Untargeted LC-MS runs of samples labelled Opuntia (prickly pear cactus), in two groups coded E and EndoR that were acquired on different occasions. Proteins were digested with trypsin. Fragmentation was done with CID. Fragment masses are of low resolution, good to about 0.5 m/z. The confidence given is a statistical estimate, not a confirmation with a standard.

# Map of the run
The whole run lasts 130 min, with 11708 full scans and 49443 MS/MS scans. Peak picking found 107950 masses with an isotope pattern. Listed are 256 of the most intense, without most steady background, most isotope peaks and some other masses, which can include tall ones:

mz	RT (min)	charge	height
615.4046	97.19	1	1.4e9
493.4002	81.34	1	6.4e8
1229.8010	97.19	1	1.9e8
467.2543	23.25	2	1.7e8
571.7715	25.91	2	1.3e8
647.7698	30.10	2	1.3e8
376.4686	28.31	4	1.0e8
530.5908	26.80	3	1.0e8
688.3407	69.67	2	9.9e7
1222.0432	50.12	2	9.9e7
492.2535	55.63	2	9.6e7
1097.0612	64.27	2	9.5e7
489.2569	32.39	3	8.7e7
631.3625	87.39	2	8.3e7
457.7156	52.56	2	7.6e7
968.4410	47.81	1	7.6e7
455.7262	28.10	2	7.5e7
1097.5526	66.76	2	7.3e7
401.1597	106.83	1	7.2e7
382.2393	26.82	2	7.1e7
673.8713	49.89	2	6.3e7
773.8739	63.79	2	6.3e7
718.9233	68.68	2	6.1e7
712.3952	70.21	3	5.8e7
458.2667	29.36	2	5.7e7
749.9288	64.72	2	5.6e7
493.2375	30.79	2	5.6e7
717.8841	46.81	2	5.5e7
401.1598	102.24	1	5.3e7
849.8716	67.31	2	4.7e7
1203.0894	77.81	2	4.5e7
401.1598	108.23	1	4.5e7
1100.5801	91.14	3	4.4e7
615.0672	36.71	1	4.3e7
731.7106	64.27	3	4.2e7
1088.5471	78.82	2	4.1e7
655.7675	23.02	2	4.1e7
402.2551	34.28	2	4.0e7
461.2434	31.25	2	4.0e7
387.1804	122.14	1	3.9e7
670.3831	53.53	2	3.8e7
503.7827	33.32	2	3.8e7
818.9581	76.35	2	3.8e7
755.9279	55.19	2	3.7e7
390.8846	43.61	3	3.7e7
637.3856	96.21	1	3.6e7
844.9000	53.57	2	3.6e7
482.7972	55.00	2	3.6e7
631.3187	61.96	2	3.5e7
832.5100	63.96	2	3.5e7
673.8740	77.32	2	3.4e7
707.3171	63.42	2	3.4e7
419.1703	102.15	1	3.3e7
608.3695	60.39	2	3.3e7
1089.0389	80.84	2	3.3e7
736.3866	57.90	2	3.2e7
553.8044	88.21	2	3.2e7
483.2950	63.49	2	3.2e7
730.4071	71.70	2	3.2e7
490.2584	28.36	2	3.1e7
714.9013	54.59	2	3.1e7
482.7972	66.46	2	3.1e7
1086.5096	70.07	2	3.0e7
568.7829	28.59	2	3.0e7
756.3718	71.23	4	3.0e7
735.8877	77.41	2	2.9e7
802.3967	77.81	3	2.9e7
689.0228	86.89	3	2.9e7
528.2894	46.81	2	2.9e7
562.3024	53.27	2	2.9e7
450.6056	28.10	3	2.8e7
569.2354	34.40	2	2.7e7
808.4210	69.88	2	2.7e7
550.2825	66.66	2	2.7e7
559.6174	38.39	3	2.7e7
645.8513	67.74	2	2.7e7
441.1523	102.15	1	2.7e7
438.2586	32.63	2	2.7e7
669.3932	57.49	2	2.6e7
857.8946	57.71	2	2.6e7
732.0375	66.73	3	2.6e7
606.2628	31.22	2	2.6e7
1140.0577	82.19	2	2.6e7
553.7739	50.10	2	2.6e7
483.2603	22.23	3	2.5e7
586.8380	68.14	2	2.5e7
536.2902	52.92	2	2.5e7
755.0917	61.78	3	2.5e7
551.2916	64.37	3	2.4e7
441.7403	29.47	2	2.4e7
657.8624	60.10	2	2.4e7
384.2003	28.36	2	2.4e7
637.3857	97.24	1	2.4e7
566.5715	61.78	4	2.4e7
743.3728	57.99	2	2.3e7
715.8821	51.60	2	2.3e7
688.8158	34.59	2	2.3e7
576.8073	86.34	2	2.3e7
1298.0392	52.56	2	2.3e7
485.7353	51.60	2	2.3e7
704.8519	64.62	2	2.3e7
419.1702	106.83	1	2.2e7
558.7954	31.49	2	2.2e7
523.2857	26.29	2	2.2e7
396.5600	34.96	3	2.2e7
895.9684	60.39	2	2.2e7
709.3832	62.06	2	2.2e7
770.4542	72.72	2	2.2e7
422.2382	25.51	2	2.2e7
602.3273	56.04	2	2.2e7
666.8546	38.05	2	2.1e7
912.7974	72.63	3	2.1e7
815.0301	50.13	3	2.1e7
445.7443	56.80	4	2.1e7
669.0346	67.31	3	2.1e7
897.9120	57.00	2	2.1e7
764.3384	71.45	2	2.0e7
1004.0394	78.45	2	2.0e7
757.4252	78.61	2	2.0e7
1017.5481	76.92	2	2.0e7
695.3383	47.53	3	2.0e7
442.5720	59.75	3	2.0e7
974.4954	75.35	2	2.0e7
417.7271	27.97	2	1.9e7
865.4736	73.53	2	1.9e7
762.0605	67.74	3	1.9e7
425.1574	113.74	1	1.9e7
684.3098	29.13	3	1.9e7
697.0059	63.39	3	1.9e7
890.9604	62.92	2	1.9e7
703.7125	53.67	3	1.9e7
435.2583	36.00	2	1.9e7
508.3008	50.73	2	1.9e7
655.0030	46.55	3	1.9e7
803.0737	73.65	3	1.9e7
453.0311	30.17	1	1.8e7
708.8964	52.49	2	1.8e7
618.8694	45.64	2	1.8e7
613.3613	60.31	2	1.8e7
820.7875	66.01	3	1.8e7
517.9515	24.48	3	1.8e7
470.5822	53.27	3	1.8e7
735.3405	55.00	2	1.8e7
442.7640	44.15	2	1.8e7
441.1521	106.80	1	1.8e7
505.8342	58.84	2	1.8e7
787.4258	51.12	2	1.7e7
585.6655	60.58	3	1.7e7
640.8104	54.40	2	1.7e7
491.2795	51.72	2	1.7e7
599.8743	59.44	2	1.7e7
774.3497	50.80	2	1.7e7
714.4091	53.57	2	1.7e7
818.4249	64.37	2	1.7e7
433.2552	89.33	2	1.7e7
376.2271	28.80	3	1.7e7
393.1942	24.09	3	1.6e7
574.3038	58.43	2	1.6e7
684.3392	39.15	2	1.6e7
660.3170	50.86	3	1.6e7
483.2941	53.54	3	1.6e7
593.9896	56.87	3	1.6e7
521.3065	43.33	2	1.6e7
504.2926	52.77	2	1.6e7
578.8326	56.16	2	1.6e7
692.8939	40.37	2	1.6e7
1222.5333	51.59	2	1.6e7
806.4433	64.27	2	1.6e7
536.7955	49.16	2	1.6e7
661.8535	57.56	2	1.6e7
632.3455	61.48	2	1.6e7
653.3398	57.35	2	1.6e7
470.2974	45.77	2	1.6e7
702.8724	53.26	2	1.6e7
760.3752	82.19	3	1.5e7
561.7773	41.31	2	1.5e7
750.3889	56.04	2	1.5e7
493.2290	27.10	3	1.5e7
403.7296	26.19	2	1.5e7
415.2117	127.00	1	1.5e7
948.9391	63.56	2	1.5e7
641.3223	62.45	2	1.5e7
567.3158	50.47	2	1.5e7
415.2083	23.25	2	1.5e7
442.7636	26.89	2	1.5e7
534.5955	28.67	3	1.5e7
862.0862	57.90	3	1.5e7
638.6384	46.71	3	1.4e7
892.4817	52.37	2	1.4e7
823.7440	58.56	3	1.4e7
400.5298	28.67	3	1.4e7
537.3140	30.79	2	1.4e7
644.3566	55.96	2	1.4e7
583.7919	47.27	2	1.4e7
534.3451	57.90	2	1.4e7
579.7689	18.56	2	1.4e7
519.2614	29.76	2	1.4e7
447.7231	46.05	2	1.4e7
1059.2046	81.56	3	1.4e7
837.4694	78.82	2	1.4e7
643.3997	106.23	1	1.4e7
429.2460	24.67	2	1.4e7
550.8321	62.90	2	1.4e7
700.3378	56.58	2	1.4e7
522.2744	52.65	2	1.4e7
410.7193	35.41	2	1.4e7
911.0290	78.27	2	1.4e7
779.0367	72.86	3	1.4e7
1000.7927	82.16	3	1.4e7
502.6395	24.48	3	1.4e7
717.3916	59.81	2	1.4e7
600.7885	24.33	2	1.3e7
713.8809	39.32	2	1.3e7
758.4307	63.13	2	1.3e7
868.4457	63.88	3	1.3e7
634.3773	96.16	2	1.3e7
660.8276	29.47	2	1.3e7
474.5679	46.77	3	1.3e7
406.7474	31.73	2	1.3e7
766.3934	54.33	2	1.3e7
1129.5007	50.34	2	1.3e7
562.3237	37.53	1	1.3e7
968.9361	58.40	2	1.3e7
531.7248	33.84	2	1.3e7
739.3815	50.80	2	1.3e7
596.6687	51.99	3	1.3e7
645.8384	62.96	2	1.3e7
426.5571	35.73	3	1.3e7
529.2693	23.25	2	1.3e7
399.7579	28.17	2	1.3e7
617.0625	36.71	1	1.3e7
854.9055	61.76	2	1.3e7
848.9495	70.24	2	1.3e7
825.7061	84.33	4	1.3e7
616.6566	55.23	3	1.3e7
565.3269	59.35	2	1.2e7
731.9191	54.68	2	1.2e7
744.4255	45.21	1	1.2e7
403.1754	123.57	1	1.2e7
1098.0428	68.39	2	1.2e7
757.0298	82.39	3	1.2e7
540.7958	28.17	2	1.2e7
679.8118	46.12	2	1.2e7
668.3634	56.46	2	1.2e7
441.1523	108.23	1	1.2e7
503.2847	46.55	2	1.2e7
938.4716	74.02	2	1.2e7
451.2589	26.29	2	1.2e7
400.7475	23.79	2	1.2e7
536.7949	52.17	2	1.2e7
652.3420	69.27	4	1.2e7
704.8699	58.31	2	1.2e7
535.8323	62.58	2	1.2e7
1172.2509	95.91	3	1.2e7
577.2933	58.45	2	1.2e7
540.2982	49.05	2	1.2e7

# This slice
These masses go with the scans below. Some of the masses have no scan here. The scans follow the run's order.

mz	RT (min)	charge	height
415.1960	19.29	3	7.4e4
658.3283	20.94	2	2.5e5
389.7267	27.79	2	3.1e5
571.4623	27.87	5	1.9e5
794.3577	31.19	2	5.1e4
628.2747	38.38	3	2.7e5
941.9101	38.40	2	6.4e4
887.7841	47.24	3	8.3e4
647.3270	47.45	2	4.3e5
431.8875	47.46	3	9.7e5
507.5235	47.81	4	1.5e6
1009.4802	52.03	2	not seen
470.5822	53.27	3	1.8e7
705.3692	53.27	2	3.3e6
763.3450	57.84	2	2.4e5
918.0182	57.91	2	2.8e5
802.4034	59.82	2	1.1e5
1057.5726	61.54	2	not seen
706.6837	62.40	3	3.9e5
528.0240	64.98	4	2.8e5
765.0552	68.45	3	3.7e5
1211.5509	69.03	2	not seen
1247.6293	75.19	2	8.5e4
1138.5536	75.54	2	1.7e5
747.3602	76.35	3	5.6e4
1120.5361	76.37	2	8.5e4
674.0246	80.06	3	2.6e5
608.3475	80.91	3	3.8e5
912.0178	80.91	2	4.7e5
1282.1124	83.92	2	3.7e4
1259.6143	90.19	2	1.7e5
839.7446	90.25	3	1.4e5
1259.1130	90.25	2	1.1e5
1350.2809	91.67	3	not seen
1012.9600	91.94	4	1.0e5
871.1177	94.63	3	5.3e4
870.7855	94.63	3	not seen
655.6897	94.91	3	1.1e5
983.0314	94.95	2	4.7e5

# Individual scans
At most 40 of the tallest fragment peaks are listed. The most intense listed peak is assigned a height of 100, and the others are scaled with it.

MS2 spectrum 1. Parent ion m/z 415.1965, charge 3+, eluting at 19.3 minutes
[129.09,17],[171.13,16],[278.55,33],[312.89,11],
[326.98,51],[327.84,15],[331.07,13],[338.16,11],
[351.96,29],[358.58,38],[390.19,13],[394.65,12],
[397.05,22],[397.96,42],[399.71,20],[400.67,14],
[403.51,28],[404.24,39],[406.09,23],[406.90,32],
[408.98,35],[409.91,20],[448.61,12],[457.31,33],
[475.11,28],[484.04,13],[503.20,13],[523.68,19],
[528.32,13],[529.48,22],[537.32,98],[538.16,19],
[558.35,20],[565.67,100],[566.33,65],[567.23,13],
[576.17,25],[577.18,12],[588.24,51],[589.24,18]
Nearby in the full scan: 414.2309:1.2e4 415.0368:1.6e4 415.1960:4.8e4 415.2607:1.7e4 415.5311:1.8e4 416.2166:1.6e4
Suggested sequence: LGC[+57.0215]IEDTGNHK - 0.85
Fragment ions:
397.96	y_3
278.55	y_5^2+
457.31	y_8^2+
537.32	y_9^2+
358.58	y_9^3+
565.67	y_10^2+
171.13	b_2
331.07	b_3
129.09	y_1-H2O

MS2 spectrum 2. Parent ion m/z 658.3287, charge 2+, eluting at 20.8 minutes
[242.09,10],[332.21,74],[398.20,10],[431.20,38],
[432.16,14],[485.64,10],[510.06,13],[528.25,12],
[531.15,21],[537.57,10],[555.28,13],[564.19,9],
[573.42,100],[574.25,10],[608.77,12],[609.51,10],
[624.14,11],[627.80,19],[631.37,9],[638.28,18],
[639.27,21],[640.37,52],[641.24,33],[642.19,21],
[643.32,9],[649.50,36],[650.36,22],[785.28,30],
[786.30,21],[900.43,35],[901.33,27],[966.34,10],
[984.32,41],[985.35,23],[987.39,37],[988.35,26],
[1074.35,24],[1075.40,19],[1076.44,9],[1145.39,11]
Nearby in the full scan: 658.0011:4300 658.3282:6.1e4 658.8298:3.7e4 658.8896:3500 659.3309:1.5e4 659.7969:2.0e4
Suggested sequence: VAASSDEPQVGQK - 0.99
Fragment ions:
332.21	y_3
431.20	y_4
785.28	y_7
900.43	y_8
987.39	y_9
1074.35	y_10
1145.39	y_11
573.42	y_11^2+
608.77	y_12^2+
242.09	b_3
531.15	b_6
984.32	b_10
639.27	y_6-NH3
398.20	b_5-H2O
966.34	b_10-H2O
649.50	parent-H2O^2+
432.16	y_4 isotope
985.35	b_10 isotope
988.35	y_9 isotope
1075.40	y_10 isotope

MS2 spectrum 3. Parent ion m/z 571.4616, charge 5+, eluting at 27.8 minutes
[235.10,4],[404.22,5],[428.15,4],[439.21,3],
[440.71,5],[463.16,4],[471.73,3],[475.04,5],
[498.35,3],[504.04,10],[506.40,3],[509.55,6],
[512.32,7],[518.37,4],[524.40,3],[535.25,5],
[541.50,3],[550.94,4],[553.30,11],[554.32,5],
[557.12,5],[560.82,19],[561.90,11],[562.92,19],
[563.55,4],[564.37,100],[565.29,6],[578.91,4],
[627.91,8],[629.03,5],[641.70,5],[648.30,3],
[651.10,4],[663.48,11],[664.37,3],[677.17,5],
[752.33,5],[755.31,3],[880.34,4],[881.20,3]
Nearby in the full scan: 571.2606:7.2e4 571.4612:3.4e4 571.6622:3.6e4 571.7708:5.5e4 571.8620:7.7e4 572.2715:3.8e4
Suggested sequence: GSTC[+57.0215]HIPHPIPGASGTC[+57.0215]VSEDKEQC[+57.0215]K picked at isotope +1 - 0.85
Fragment ions:
564.37	y_4
663.48	b_13^2+
504.04	y_13-H2O^3+
565.29	y_4 isotope

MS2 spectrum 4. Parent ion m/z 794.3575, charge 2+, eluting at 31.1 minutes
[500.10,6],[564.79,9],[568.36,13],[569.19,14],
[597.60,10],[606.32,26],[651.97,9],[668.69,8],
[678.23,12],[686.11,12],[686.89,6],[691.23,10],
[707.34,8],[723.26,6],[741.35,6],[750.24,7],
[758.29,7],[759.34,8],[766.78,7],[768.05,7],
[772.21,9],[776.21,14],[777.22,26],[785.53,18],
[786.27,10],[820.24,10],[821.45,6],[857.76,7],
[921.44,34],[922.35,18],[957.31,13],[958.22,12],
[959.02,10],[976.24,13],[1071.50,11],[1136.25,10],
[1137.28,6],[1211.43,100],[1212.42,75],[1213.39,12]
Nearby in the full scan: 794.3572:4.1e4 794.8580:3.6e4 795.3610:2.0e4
Suggested sequence: TDETALHEELC[+57.0215]NR - 0.90
Fragment ions:
691.23	y_5
820.24	y_6
957.31	y_7
768.05	b_7
707.34	b_12^2+
500.10	b_5-H2O
750.24	b_7-H2O
785.53	parent-H2O^2+

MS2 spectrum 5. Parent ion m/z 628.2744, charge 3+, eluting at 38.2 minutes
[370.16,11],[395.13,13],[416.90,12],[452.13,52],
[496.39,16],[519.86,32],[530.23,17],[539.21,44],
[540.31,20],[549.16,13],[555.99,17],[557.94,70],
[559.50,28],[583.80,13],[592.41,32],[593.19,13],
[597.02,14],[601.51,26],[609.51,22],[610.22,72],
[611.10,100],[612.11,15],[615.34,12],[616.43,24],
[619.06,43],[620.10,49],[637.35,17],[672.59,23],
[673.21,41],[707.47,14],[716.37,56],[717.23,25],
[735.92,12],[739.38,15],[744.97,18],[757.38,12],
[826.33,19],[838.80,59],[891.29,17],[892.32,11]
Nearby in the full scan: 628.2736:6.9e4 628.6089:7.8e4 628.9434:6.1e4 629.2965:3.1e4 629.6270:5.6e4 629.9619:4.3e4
Suggested sequence: KSEYEDASSEFASGYGR - 0.90
Fragment ions:
395.13	y_3
452.13	y_4
539.21	y_5
610.22	y_6
757.38	y_7
673.21	b_12^2+
716.37	b_13^2+
744.97	b_14^2+
826.33	b_15^2+
739.38	y_7-H2O
707.47	b_13-H2O^2+
735.92	b_14-H2O^2+
637.35	b_11^2+ or b_5
540.31	y_5 isotope

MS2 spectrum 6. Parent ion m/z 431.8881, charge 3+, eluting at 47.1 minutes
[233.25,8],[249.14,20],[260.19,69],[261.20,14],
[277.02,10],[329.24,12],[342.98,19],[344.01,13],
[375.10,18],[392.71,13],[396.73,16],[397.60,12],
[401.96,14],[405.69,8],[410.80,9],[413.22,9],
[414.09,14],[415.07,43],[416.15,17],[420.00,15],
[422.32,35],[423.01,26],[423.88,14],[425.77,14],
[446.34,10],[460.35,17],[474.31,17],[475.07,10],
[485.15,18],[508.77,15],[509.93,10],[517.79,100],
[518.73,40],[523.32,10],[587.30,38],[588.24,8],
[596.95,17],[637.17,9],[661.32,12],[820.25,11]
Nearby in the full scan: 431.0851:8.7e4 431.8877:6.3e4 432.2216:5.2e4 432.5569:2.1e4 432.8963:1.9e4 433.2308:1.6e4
Suggested sequence: TFHVGDYVDIK - 0.99
Fragment ions:
260.19	y_2
375.10	y_3
474.31	y_4
405.69	y_7^2+
523.32	y_9^2+
596.95	y_10^2+
249.14	b_2
485.15	b_4
329.24	b_6^2+
410.80	b_7^2+
460.35	b_8^2+
517.79	b_9^2+
508.77	b_9-H2O^2+

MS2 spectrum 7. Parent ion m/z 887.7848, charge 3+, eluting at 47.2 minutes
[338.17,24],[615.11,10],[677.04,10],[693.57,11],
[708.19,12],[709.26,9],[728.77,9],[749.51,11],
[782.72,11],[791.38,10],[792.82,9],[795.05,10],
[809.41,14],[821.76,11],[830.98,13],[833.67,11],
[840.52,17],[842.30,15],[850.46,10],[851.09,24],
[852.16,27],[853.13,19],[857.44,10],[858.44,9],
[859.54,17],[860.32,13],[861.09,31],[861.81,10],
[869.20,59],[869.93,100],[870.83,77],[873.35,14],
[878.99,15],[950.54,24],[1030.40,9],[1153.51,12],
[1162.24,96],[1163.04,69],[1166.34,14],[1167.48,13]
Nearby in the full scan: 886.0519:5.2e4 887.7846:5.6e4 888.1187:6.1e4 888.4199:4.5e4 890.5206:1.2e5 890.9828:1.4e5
Suggested sequence: AIYRPEEVRPLEEGQPETLDYR picked at isotope +1 - 0.30
Fragment ions:
338.17	y_2
852.16	y_14^2+
1030.40	y_17^2+
859.54	b_7
1162.24	b_20^2+

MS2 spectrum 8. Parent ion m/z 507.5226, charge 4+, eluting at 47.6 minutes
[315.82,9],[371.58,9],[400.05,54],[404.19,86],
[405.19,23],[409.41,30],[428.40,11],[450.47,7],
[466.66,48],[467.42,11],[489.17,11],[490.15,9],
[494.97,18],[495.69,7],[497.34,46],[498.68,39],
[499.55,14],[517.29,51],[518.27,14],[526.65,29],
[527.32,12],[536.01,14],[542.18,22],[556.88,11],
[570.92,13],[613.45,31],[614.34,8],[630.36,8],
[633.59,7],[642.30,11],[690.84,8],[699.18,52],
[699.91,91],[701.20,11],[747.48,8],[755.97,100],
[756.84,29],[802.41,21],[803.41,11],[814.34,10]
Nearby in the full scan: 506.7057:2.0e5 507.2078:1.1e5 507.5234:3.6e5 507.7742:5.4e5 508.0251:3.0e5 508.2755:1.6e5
Suggested sequence: KPWAHEHEPIGDLLSAVK - 0.60; alternatively KPWAHEHEPLGDLLSAVK - 0.30
I/L variants: identical fragment masses.
Fragment ions for the leading candidate:
404.19	y_4
517.29	y_5
630.36	y_6
315.82	y_6^2+
802.41	y_8
556.88	b_9^2+
613.45	b_10^2+
409.41	b_10^3+
642.30	b_11^2+
428.40	b_11^3+
699.18	b_12^2+
466.66	b_12^3+
755.97	b_13^2+
542.18	b_14^3+
405.19	y_4 isotope
518.27	y_5 isotope
803.41	y_8 isotope

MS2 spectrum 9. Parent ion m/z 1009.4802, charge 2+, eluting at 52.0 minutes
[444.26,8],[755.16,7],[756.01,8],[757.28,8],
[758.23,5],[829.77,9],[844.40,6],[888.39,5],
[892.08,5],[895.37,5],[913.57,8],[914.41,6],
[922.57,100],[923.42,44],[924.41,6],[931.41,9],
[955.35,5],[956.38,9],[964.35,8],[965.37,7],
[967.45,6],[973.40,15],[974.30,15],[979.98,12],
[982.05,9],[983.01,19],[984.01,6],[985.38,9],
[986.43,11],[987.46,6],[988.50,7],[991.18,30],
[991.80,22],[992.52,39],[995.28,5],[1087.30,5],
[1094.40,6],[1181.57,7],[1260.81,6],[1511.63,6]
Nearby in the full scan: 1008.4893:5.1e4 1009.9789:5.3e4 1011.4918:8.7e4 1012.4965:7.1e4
Suggested sequence: SSPPYSFASYSGNQTPSLK - 0.90
Fragment ions:
444.26	y_4
844.40	y_8
931.41	y_9
1094.40	y_10
1181.57	y_11
922.57	y_17^2+
1087.30	b_10

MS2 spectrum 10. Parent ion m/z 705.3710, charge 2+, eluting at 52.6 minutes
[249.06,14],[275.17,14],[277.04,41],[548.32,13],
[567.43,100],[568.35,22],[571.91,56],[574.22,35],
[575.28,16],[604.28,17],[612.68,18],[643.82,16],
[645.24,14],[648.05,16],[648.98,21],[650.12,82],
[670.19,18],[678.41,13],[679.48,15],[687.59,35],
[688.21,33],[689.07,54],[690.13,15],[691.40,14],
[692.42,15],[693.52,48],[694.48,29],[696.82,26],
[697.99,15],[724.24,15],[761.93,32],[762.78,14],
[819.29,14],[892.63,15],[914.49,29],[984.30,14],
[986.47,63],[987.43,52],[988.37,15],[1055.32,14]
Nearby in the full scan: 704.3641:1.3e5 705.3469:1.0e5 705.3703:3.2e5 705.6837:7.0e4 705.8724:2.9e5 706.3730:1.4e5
Suggested sequence: FEFPAVDTLDKK - 0.90
Fragment ions:
275.17	y_2
604.28	y_5
986.47	y_9
567.43	y_10^2+
277.04	b_2
691.40	b_6
574.22	b_5-H2O
249.06	a_2
575.28	b_5-H2O isotope

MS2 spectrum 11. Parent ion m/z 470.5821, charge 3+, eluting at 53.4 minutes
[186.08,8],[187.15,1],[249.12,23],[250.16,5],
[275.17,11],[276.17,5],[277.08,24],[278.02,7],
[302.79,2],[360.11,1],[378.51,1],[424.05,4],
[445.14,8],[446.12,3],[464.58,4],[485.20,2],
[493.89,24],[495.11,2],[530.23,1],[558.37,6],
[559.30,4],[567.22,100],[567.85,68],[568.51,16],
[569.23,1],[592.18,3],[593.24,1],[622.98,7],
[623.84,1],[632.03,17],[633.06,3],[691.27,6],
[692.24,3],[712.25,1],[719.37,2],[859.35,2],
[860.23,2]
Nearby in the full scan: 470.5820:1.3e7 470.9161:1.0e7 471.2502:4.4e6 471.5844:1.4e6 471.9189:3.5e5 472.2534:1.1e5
The same neutral mass as scan 10, at another charge. Recurring here: that scan's b_2, b_6, y_2 and y_10^2+.
Suggested sequence: FEFPAVDTLDKK - 0.99
Fragment ions:
275.17	y_2
302.79	y_5^2+
719.37	y_6
493.89	y_9^2+
567.22	y_10^2+
632.03	y_11^2+
277.08	b_2
424.05	b_3
592.18	b_5
691.27	b_6
568.51	b_10^2+
558.37	y_10-H2O^2+
249.12	a_2
464.58	parent-H2O^3+
692.24	b_6 isotope

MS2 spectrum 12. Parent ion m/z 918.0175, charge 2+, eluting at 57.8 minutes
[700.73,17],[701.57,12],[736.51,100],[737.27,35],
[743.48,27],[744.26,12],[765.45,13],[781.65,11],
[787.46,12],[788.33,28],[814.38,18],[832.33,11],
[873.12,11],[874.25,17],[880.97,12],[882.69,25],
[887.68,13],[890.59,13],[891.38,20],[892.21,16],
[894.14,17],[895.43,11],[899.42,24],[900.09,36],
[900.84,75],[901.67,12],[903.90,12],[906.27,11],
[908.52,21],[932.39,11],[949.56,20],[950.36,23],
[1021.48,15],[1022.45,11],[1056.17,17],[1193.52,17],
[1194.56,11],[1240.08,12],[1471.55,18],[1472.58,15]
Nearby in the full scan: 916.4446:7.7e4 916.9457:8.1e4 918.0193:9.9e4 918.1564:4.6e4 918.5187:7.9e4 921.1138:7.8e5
Suggested sequence: KLLSSLGDLSQTQVFAK - 0.60
Fragment ions:
908.52	y_8
1021.48	y_9
1193.52	y_11
814.38	b_8
891.38	y_8-NH3
1022.45	y_9 isotope
1194.56	y_11 isotope

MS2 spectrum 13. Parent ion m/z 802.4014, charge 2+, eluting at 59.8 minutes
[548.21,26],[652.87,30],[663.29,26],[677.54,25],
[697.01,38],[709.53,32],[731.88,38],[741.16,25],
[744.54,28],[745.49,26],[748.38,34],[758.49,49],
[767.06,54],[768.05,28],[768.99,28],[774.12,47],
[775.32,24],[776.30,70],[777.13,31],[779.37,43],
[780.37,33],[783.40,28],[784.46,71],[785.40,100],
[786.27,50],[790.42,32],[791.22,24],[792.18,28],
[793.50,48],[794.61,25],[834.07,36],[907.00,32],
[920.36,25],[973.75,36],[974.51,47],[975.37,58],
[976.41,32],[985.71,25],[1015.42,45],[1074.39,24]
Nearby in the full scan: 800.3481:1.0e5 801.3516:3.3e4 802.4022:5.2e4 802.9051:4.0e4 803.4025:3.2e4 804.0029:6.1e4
Suggested sequence: VIDDSVENLASGAWK - 0.90
Fragment ions:
548.21	y_5
975.37	y_9
1074.39	y_10
758.49	b_7
985.71	b_9
793.50	parent-H2O^2+
976.41	y_9 isotope

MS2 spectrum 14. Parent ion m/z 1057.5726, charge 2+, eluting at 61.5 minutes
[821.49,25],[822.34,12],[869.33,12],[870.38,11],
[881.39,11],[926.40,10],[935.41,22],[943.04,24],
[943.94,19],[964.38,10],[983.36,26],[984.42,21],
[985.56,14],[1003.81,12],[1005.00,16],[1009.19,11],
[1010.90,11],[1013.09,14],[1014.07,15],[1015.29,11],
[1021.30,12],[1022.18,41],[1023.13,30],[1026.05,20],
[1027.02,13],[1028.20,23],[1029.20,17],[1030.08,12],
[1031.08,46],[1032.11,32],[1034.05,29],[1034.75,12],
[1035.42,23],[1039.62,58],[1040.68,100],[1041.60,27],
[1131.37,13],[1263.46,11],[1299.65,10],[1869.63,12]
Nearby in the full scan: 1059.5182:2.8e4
Suggested sequence: KLC[+57.0215]AVMLDTVGPELQVVNK - 0.75
Fragment ions:
926.40	y_8
983.36	y_9
821.49	y_15^2+
1131.37	b_10
984.42	y_9 isotope

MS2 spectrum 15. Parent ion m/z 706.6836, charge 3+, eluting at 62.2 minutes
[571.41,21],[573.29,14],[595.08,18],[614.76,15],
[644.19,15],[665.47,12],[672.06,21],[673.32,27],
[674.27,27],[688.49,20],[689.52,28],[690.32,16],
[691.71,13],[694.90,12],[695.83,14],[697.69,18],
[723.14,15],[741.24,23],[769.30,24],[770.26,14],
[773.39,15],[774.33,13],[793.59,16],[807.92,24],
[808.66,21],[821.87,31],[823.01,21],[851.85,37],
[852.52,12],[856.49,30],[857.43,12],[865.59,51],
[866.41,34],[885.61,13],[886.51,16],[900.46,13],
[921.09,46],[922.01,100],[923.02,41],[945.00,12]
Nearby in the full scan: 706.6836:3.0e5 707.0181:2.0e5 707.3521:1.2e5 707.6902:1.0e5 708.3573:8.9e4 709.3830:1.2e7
Suggested sequence: DC[+57.0215]LSGWGGHVYLVTPTEVK - 0.99
Fragment ions:
573.29	y_5
886.51	y_8
672.06	y_12^2+
793.59	y_14^2+
865.59	y_16^2+
922.01	y_17^2+
673.32	b_12^2+
723.14	b_13^2+
773.39	y_7 or b_14^2+
821.87	y_15^2+ or b_15^2+

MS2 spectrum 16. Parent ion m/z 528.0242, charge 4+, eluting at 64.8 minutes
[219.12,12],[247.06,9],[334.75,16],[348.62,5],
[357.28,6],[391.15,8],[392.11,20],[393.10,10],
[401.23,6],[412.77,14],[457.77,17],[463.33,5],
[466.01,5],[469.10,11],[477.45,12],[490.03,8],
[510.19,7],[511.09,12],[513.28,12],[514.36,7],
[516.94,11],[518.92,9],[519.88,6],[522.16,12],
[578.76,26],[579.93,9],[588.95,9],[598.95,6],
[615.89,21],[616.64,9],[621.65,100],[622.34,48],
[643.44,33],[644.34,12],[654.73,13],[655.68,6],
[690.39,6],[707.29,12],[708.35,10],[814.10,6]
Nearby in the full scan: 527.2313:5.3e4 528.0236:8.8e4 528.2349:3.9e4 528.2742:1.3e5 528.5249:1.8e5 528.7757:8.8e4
Suggested sequence: FVVHNVQELELLMMHNR - 0.99
Fragment ions:
401.23	y_6^2+
457.77	y_7^2+
522.16	y_8^2+
578.76	y_9^2+
643.44	y_10^2+
707.29	y_11^2+
814.10	y_13^2+
588.95	y_14^3+
621.65	y_15^3+
247.06	b_2
412.77	b_7^2+
477.45	b_8^2+
513.28	y_8-H2O^2+
219.12	a_2
654.73	b_11^2+ or y_16^3+

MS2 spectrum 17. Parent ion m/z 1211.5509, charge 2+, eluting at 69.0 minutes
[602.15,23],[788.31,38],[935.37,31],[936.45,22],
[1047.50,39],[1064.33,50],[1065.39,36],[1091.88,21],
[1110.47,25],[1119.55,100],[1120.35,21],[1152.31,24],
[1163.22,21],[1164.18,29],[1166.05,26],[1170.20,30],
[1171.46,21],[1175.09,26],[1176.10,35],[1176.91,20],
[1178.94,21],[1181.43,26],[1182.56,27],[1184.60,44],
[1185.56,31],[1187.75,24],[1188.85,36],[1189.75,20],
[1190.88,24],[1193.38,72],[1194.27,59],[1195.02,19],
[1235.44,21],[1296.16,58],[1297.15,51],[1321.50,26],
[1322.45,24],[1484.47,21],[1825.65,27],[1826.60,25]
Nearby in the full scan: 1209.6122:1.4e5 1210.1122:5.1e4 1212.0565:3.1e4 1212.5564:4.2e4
Suggested sequence: AIGSGPNPEDYSGIEFWSNPER - 0.99
Fragment ions:
602.15	y_5
788.31	y_6
935.37	y_7
1064.33	y_8
1321.50	y_11
1484.47	y_12
1825.65	y_15
1047.50	y_18^2+
1119.55	y_20^2+
1176.10	y_21^2+
1110.47	y_20-H2O^2+
1171.46	b_12-NH3
936.45	y_7 isotope
1065.39	y_8 isotope
1322.45	y_11 isotope
1826.60	y_15 isotope

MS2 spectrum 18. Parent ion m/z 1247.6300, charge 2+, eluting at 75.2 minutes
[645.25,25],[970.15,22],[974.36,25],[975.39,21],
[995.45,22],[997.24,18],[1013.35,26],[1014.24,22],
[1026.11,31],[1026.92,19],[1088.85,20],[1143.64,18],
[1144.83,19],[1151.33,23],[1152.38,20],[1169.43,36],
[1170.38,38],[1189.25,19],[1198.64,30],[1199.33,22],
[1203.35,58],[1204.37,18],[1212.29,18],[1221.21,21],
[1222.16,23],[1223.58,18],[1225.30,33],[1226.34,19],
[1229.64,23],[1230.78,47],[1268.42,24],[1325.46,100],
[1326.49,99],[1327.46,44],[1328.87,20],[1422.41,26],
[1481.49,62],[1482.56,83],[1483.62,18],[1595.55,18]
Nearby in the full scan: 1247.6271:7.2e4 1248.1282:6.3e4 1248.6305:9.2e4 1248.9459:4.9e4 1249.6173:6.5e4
Suggested sequence: SINIEVEDIGVGPYYSIGEQVGR - 0.60
Fragment ions:
645.25	y_6
1268.42	y_11
1325.46	y_12
1481.49	y_14
1013.35	b_9
1169.43	b_11
995.45	b_9-H2O
1326.49	y_12 isotope

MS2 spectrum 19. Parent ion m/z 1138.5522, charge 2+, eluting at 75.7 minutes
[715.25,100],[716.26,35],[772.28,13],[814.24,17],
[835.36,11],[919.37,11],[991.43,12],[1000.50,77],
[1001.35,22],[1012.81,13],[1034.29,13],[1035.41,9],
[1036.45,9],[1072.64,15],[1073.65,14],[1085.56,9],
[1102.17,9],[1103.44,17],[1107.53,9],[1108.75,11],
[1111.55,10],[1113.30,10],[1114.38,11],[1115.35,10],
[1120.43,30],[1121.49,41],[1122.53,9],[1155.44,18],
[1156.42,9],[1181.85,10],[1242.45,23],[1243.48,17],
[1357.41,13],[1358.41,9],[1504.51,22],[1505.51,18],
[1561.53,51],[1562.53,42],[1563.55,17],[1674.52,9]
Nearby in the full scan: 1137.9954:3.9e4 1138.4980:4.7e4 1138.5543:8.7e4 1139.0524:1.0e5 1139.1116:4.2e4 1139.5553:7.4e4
Suggested sequence: IYPLDAVFDSPEDVPEDVQK - 0.90
Fragment ions:
715.25	y_6
814.24	y_7
1155.44	y_10
1242.45	y_11
1357.41	y_12
1504.51	y_13
1674.52	y_15
1000.50	y_18^2+
772.28	b_7
919.37	b_8
1034.29	b_9
1121.49	b_10
1561.53	b_14
1103.44	b_10-H2O
716.26	y_6 isotope
1035.41	b_9 isotope
1122.53	b_10 isotope
1156.42	y_10 isotope
1243.48	y_11 isotope
1358.41	y_12 isotope
1505.51	y_13 isotope
1562.53	b_14 isotope

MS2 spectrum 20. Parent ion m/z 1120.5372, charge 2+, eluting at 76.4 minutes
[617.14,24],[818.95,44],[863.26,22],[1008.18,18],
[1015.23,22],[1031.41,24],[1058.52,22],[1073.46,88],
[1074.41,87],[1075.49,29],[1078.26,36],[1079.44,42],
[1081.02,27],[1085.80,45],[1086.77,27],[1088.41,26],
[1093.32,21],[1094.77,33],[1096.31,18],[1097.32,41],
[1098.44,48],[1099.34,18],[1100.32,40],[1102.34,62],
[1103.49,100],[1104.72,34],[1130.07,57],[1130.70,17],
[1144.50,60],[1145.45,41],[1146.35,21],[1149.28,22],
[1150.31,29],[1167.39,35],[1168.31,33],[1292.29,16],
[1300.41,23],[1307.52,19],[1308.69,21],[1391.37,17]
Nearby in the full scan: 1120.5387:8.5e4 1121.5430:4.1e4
Suggested sequence: NSDVVEMASYAPLFVNVNDR - 0.90
Fragment ions:
617.14	y_5
863.26	y_7
1073.46	y_9
1144.50	y_10
1307.52	y_11
1096.31	b_10
1167.39	b_11
1078.26	b_10-H2O
1149.28	b_11-H2O
1150.31	b_11-NH3
1145.45	y_10 isotope

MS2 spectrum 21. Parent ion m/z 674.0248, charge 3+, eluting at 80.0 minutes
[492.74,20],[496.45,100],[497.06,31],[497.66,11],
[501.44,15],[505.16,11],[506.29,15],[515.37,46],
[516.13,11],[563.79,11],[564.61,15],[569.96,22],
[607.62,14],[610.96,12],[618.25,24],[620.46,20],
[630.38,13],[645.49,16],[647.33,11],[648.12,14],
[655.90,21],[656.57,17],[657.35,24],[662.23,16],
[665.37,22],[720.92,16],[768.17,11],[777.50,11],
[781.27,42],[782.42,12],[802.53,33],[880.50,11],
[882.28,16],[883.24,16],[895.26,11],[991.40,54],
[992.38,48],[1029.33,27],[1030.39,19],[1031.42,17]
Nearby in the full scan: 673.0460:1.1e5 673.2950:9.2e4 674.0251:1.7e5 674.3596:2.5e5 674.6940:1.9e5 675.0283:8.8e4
Suggested sequence: KYSEFINFPIYLWATK - 0.90
Fragment ions:
505.16	y_4
618.25	y_5
781.27	y_6
991.40	y_8
496.45	y_8^2+
569.96	y_9^2+
768.17	b_6
882.28	b_7
1029.33	b_8
515.37	b_8^2+
563.79	b_9^2+
620.46	b_10^2+
506.29	b_8-H2O^2+
782.42	y_6 isotope
1030.39	b_8 isotope

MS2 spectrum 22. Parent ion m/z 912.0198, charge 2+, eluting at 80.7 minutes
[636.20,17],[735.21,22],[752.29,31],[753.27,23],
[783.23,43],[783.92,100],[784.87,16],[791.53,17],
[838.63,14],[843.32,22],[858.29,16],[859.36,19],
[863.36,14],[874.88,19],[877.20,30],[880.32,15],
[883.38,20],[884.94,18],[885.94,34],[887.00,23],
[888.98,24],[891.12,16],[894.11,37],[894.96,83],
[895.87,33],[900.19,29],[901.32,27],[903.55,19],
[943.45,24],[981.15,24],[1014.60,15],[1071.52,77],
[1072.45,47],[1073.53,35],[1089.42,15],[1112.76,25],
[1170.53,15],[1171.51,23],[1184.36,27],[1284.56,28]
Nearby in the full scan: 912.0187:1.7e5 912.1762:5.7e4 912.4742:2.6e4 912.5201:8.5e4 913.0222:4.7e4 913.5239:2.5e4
Suggested sequence: AGEPLANVGATVQLLIEK - 0.90
Fragment ions:
943.45	y_8
1014.60	y_9
1071.52	y_10
1170.53	y_11
1284.56	y_12
783.92	y_15^2+
752.29	b_8
880.32	b_10
636.20	b_7-NH3
735.21	b_8-NH3
863.36	b_10-NH3
1072.45	y_10 isotope

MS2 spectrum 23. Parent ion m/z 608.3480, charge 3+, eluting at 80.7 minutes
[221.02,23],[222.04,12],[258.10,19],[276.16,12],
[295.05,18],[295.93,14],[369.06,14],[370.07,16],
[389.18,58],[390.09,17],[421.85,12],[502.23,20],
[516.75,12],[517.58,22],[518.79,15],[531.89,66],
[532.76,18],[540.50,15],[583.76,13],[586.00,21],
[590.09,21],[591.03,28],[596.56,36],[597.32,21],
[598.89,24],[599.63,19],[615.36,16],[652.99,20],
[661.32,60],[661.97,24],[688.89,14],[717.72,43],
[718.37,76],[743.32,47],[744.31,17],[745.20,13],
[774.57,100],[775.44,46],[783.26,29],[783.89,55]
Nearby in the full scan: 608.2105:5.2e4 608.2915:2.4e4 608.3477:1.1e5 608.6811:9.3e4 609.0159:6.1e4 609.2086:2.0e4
Suggested sequence: AGEPLANVGATVQLLIEK - 0.90
Fragment ions:
276.16	y_2
389.18	y_3
502.23	y_4
615.36	y_5
743.32	y_6
421.85	y_7^2+
586.00	y_11^2+
783.89	y_15^2+
661.32	b_14^2+
718.37	b_15^2+
774.57	b_16^2+
531.89	b_12-H2O^2+
258.10	b_3 or y_2-H2O
390.09	y_3 isotope
744.31	y_6 isotope

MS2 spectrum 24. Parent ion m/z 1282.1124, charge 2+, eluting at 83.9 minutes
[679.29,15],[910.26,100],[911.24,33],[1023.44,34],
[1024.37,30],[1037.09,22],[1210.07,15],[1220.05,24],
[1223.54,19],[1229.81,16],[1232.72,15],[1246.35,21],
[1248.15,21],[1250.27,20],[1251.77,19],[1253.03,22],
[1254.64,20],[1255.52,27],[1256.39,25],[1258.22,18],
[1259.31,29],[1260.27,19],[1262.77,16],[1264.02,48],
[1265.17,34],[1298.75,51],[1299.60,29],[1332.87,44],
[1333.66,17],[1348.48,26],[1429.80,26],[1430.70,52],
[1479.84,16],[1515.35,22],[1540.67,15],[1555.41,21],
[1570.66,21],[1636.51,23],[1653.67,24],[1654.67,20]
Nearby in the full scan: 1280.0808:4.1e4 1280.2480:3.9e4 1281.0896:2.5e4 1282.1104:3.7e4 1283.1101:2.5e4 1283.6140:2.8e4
Suggested sequence: AAEMITQTFGETLFLPETEC[+57.0215]FK - 0.60
Fragment ions:
910.26	y_7
1023.44	y_8
1570.66	y_13
1540.67	b_14
1653.67	b_15
911.24	y_7 isotope
1654.67	b_15 isotope

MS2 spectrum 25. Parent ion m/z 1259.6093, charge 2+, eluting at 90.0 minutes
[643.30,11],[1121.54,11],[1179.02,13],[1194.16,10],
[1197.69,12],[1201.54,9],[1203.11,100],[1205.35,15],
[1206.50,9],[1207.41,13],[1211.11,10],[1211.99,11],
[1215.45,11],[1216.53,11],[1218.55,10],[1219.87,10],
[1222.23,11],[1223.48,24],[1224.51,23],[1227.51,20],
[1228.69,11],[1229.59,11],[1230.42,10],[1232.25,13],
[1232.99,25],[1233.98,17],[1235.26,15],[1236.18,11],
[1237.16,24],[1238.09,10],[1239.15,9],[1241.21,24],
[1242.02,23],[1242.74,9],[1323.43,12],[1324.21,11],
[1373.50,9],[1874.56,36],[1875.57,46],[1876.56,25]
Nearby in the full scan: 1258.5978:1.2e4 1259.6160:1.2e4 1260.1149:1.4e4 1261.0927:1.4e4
Suggested sequence: unknown

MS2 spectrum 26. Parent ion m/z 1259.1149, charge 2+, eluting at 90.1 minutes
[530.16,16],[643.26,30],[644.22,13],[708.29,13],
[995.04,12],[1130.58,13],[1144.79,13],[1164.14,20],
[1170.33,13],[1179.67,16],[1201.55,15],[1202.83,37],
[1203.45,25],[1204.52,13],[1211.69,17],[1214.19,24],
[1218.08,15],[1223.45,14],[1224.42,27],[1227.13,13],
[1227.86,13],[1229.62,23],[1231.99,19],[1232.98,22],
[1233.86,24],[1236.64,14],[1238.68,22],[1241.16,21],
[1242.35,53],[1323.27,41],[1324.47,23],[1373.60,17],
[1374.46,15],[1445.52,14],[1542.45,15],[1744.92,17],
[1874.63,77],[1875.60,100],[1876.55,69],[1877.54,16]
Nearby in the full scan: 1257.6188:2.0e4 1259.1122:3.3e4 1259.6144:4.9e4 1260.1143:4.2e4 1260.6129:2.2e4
Suggested sequence: LDMVAIPDFAAGAMENYGLVTYR - 0.90
Fragment ions:
708.29	y_6
1373.60	y_12
1874.63	y_17
1202.83	y_22^2+
530.16	b_5
643.26	b_6
1201.55	b_12
644.22	b_6 isotope
1374.46	y_12 isotope
1875.60	y_17 isotope

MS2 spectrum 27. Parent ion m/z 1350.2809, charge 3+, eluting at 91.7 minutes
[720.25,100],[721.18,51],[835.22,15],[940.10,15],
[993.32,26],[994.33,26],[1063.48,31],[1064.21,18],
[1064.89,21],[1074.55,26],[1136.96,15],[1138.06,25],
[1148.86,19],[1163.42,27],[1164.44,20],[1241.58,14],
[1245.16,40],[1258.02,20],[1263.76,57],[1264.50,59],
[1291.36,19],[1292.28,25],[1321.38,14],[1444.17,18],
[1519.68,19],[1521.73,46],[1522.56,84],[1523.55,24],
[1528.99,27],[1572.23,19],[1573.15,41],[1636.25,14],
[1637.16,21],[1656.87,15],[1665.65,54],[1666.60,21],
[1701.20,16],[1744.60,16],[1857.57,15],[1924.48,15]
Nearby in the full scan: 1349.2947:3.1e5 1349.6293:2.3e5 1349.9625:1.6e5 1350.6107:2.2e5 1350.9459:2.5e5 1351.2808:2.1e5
Suggested sequence: FLGPFSEQTPSYLTGEFPGDYGWDTAGLSADPETFAR with a sodium ion in place of a proton (+21.982 Da) (unlocalised) - 0.40
Fragment ions:
720.25	y_6
835.22	y_7
993.32	y_9
1163.42	y_11
1063.48	y_20^2+
1136.96	y_21^2+
1521.73	y_28^2+
1636.25	y_30^2+
1701.20	y_31^2+
1744.60	y_32^2+
1528.99	b_28^2+
1665.65	b_31^2+
1519.68	b_28-H2O^2+
1291.36	y_24^2+ or b_23-H2O^2+
1572.23	y_29^2+ or b_29^2+
721.18	y_6 isotope
1164.44	y_11 isotope

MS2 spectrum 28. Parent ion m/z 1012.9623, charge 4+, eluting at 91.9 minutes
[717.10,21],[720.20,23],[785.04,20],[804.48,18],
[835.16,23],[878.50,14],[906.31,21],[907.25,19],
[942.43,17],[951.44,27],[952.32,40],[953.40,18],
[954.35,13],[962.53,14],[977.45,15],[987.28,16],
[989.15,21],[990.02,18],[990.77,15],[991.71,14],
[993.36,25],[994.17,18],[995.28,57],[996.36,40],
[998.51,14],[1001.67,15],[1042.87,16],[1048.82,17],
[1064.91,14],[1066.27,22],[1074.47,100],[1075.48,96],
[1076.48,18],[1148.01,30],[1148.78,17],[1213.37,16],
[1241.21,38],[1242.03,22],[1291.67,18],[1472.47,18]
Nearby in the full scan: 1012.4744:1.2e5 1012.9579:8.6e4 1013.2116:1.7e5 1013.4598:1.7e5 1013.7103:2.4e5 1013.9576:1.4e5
Suggested sequence: FLGPFSEQTPSYLTGEFPGDYGWDTAGLSADPETFAR and a sodium ion in place of a proton (+21.982 Da), position not fixed by the fragments - 0.40
Fragment ions:
720.20	y_6
835.16	y_7
993.36	y_9
1074.47	y_20^2+
1148.01	y_21^2+
1241.21	y_23^2+
1291.67	y_24^2+
906.31	y_8 or b_8
1472.47	y_14 or b_27^2+
994.17	y_9 isotope

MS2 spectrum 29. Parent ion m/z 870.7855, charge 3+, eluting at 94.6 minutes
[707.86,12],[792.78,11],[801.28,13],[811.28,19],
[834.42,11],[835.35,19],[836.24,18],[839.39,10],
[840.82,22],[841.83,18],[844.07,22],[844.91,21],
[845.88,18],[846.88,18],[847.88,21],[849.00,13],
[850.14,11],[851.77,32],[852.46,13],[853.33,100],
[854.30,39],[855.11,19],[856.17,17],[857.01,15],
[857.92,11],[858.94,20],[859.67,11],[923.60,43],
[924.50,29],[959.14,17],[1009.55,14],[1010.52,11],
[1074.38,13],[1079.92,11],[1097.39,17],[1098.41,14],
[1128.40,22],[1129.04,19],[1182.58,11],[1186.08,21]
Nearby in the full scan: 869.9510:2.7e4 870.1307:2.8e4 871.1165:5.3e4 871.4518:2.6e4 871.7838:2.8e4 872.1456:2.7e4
Suggested sequence: C[+57.0215]STDETAPLVVQLVPVIMMELHK - 0.90
Fragment ions:
1097.39	y_9
923.60	y_16^2+
959.14	y_17^2+
1009.55	y_18^2+
707.86	b_13^2+
1074.38	b_10 or y_19^2+
1098.41	y_9 isotope

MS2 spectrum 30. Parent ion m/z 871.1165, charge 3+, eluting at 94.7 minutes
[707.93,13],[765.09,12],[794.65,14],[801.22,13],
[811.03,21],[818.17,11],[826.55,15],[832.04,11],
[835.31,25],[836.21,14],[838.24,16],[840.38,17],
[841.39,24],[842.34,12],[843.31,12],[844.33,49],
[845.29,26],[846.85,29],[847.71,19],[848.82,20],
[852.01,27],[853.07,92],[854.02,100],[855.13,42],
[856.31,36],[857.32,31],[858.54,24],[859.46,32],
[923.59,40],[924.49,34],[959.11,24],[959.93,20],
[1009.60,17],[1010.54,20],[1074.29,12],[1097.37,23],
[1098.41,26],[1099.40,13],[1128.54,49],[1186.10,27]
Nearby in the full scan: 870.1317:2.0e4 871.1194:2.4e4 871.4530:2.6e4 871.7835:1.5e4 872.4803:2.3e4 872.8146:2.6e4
Suggested sequence: C[+57.0215]STDETAPLVVQLVPVIMMELHK picked at isotope +1 - 0.90
Fragment ions:
923.59	y_16^2+
959.11	y_17^2+
1009.60	y_18^2+
765.09	b_7
707.93	b_13^2+
844.33	b_8-H2O
1074.29	y_19^2+ or b_10
845.29	b_8-H2O isotope

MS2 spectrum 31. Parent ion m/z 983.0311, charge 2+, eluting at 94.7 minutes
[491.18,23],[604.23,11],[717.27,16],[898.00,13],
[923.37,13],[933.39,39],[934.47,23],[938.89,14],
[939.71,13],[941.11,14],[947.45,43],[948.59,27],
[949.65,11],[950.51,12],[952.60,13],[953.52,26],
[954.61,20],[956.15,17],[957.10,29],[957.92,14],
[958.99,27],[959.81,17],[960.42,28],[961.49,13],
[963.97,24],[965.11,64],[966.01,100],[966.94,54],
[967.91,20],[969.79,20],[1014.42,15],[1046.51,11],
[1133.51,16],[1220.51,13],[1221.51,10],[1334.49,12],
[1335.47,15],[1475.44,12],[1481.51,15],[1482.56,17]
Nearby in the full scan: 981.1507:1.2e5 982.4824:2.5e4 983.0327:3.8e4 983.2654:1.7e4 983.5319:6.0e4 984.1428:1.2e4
Suggested sequence: AVVDVFNSSISELISSVAK - 0.99
Fragment ions:
491.18	y_5
604.23	y_6
933.39	y_9
1046.51	y_10
1133.51	y_11
1220.51	y_12
1334.49	y_13
898.00	y_17^2+
947.45	y_18^2+
1014.42	b_10-H2O
717.27	y_7 or a_7
934.47	y_9 isotope
1221.51	y_12 isotope

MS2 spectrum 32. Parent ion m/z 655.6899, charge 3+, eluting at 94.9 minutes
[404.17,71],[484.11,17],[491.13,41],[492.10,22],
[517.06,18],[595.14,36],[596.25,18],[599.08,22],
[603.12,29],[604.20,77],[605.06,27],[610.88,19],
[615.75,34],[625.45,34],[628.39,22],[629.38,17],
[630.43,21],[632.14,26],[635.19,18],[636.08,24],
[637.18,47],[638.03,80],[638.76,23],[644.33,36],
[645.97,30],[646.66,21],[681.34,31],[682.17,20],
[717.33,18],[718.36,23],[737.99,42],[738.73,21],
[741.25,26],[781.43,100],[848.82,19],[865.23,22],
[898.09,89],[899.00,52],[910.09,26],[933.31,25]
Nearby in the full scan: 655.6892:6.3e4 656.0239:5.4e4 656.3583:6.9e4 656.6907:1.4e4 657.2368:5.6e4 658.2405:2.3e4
The same neutral mass as scan 31, at another charge and at about the same time. The peaks in common include scan 31's y_5, y_6, y_9 and y_17^2+.
Suggested sequence: AVVDVFNSSISELISSVAK - 0.99
Fragment ions:
404.17	y_4
491.13	y_5
604.20	y_6
717.33	y_7
933.31	y_9
610.88	y_12^2+
741.25	y_14^2+
848.82	y_16^2+
898.09	y_17^2+
484.11	b_5
517.06	b_10^2+
681.34	b_13^2+
737.99	b_14^2+
781.43	b_15^2+
910.09	b_18^2+
615.75	b_12-H2O^2+
605.06	y_6 isotope

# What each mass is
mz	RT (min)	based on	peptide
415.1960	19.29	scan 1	LGC[+57.0215]IEDTGNHK
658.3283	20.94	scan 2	VAASSDEPQVGQK
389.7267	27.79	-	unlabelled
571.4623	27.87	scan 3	GSTC[+57.0215]HIPHPIPGASGTC[+57.0215]VSEDKEQC[+57.0215]K picked at isotope +1
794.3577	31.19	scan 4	TDETALHEELC[+57.0215]NR
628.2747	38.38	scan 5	KSEYEDASSEFASGYGR
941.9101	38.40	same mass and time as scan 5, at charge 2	KSEYEDASSEFASGYGR
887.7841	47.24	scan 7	AIYRPEEVRPLEEGQPETLDYR picked at isotope +1 (only a guess)
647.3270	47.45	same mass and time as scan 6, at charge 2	TFHVGDYVDIK
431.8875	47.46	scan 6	TFHVGDYVDIK
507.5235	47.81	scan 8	KPWAHEHEPIGDLLSAVK (I or L uncertain)
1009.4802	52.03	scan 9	SSPPYSFASYSGNQTPSLK
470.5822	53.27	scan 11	FEFPAVDTLDKK
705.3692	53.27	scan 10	FEFPAVDTLDKK
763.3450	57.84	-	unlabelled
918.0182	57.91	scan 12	KLLSSLGDLSQTQVFAK (uncertain)
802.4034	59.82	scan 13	VIDDSVENLASGAWK
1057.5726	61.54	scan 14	KLC[+57.0215]AVMLDTVGPELQVVNK (uncertain)
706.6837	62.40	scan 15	DC[+57.0215]LSGWGGHVYLVTPTEVK
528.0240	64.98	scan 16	FVVHNVQELELLMMHNR
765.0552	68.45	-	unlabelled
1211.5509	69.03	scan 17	AIGSGPNPEDYSGIEFWSNPER
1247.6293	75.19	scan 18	SINIEVEDIGVGPYYSIGEQVGR (uncertain)
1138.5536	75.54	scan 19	IYPLDAVFDSPEDVPEDVQK
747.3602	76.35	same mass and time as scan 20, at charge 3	NSDVVEMASYAPLFVNVNDR
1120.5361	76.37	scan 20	NSDVVEMASYAPLFVNVNDR
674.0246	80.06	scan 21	KYSEFINFPIYLWATK
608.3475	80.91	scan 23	AGEPLANVGATVQLLIEK
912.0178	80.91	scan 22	AGEPLANVGATVQLLIEK
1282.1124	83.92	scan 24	AAEMITQTFGETLFLPETEC[+57.0215]FK (uncertain)
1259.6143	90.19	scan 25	unlabelled
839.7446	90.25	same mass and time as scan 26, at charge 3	LDMVAIPDFAAGAMENYGLVTYR
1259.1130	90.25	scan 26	LDMVAIPDFAAGAMENYGLVTYR
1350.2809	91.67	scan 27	FLGPFSEQTPSYLTGEFPGDYGWDTAGLSADPETFAR + a sodium ion in place of a proton (+21.982 Da) (site open) (only a guess)
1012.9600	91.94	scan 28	FLGPFSEQTPSYLTGEFPGDYGWDTAGLSADPETFAR, carrying a sodium ion in place of a proton (+21.982 Da) at an undetermined site (only a guess)
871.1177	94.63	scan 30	C[+57.0215]STDETAPLVVQLVPVIMMELHK picked at isotope +1
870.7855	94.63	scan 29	C[+57.0215]STDETAPLVVQLVPVIMMELHK
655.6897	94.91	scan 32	AVVDVFNSSISELISSVAK
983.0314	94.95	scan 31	AVVDVFNSSISELISSVAK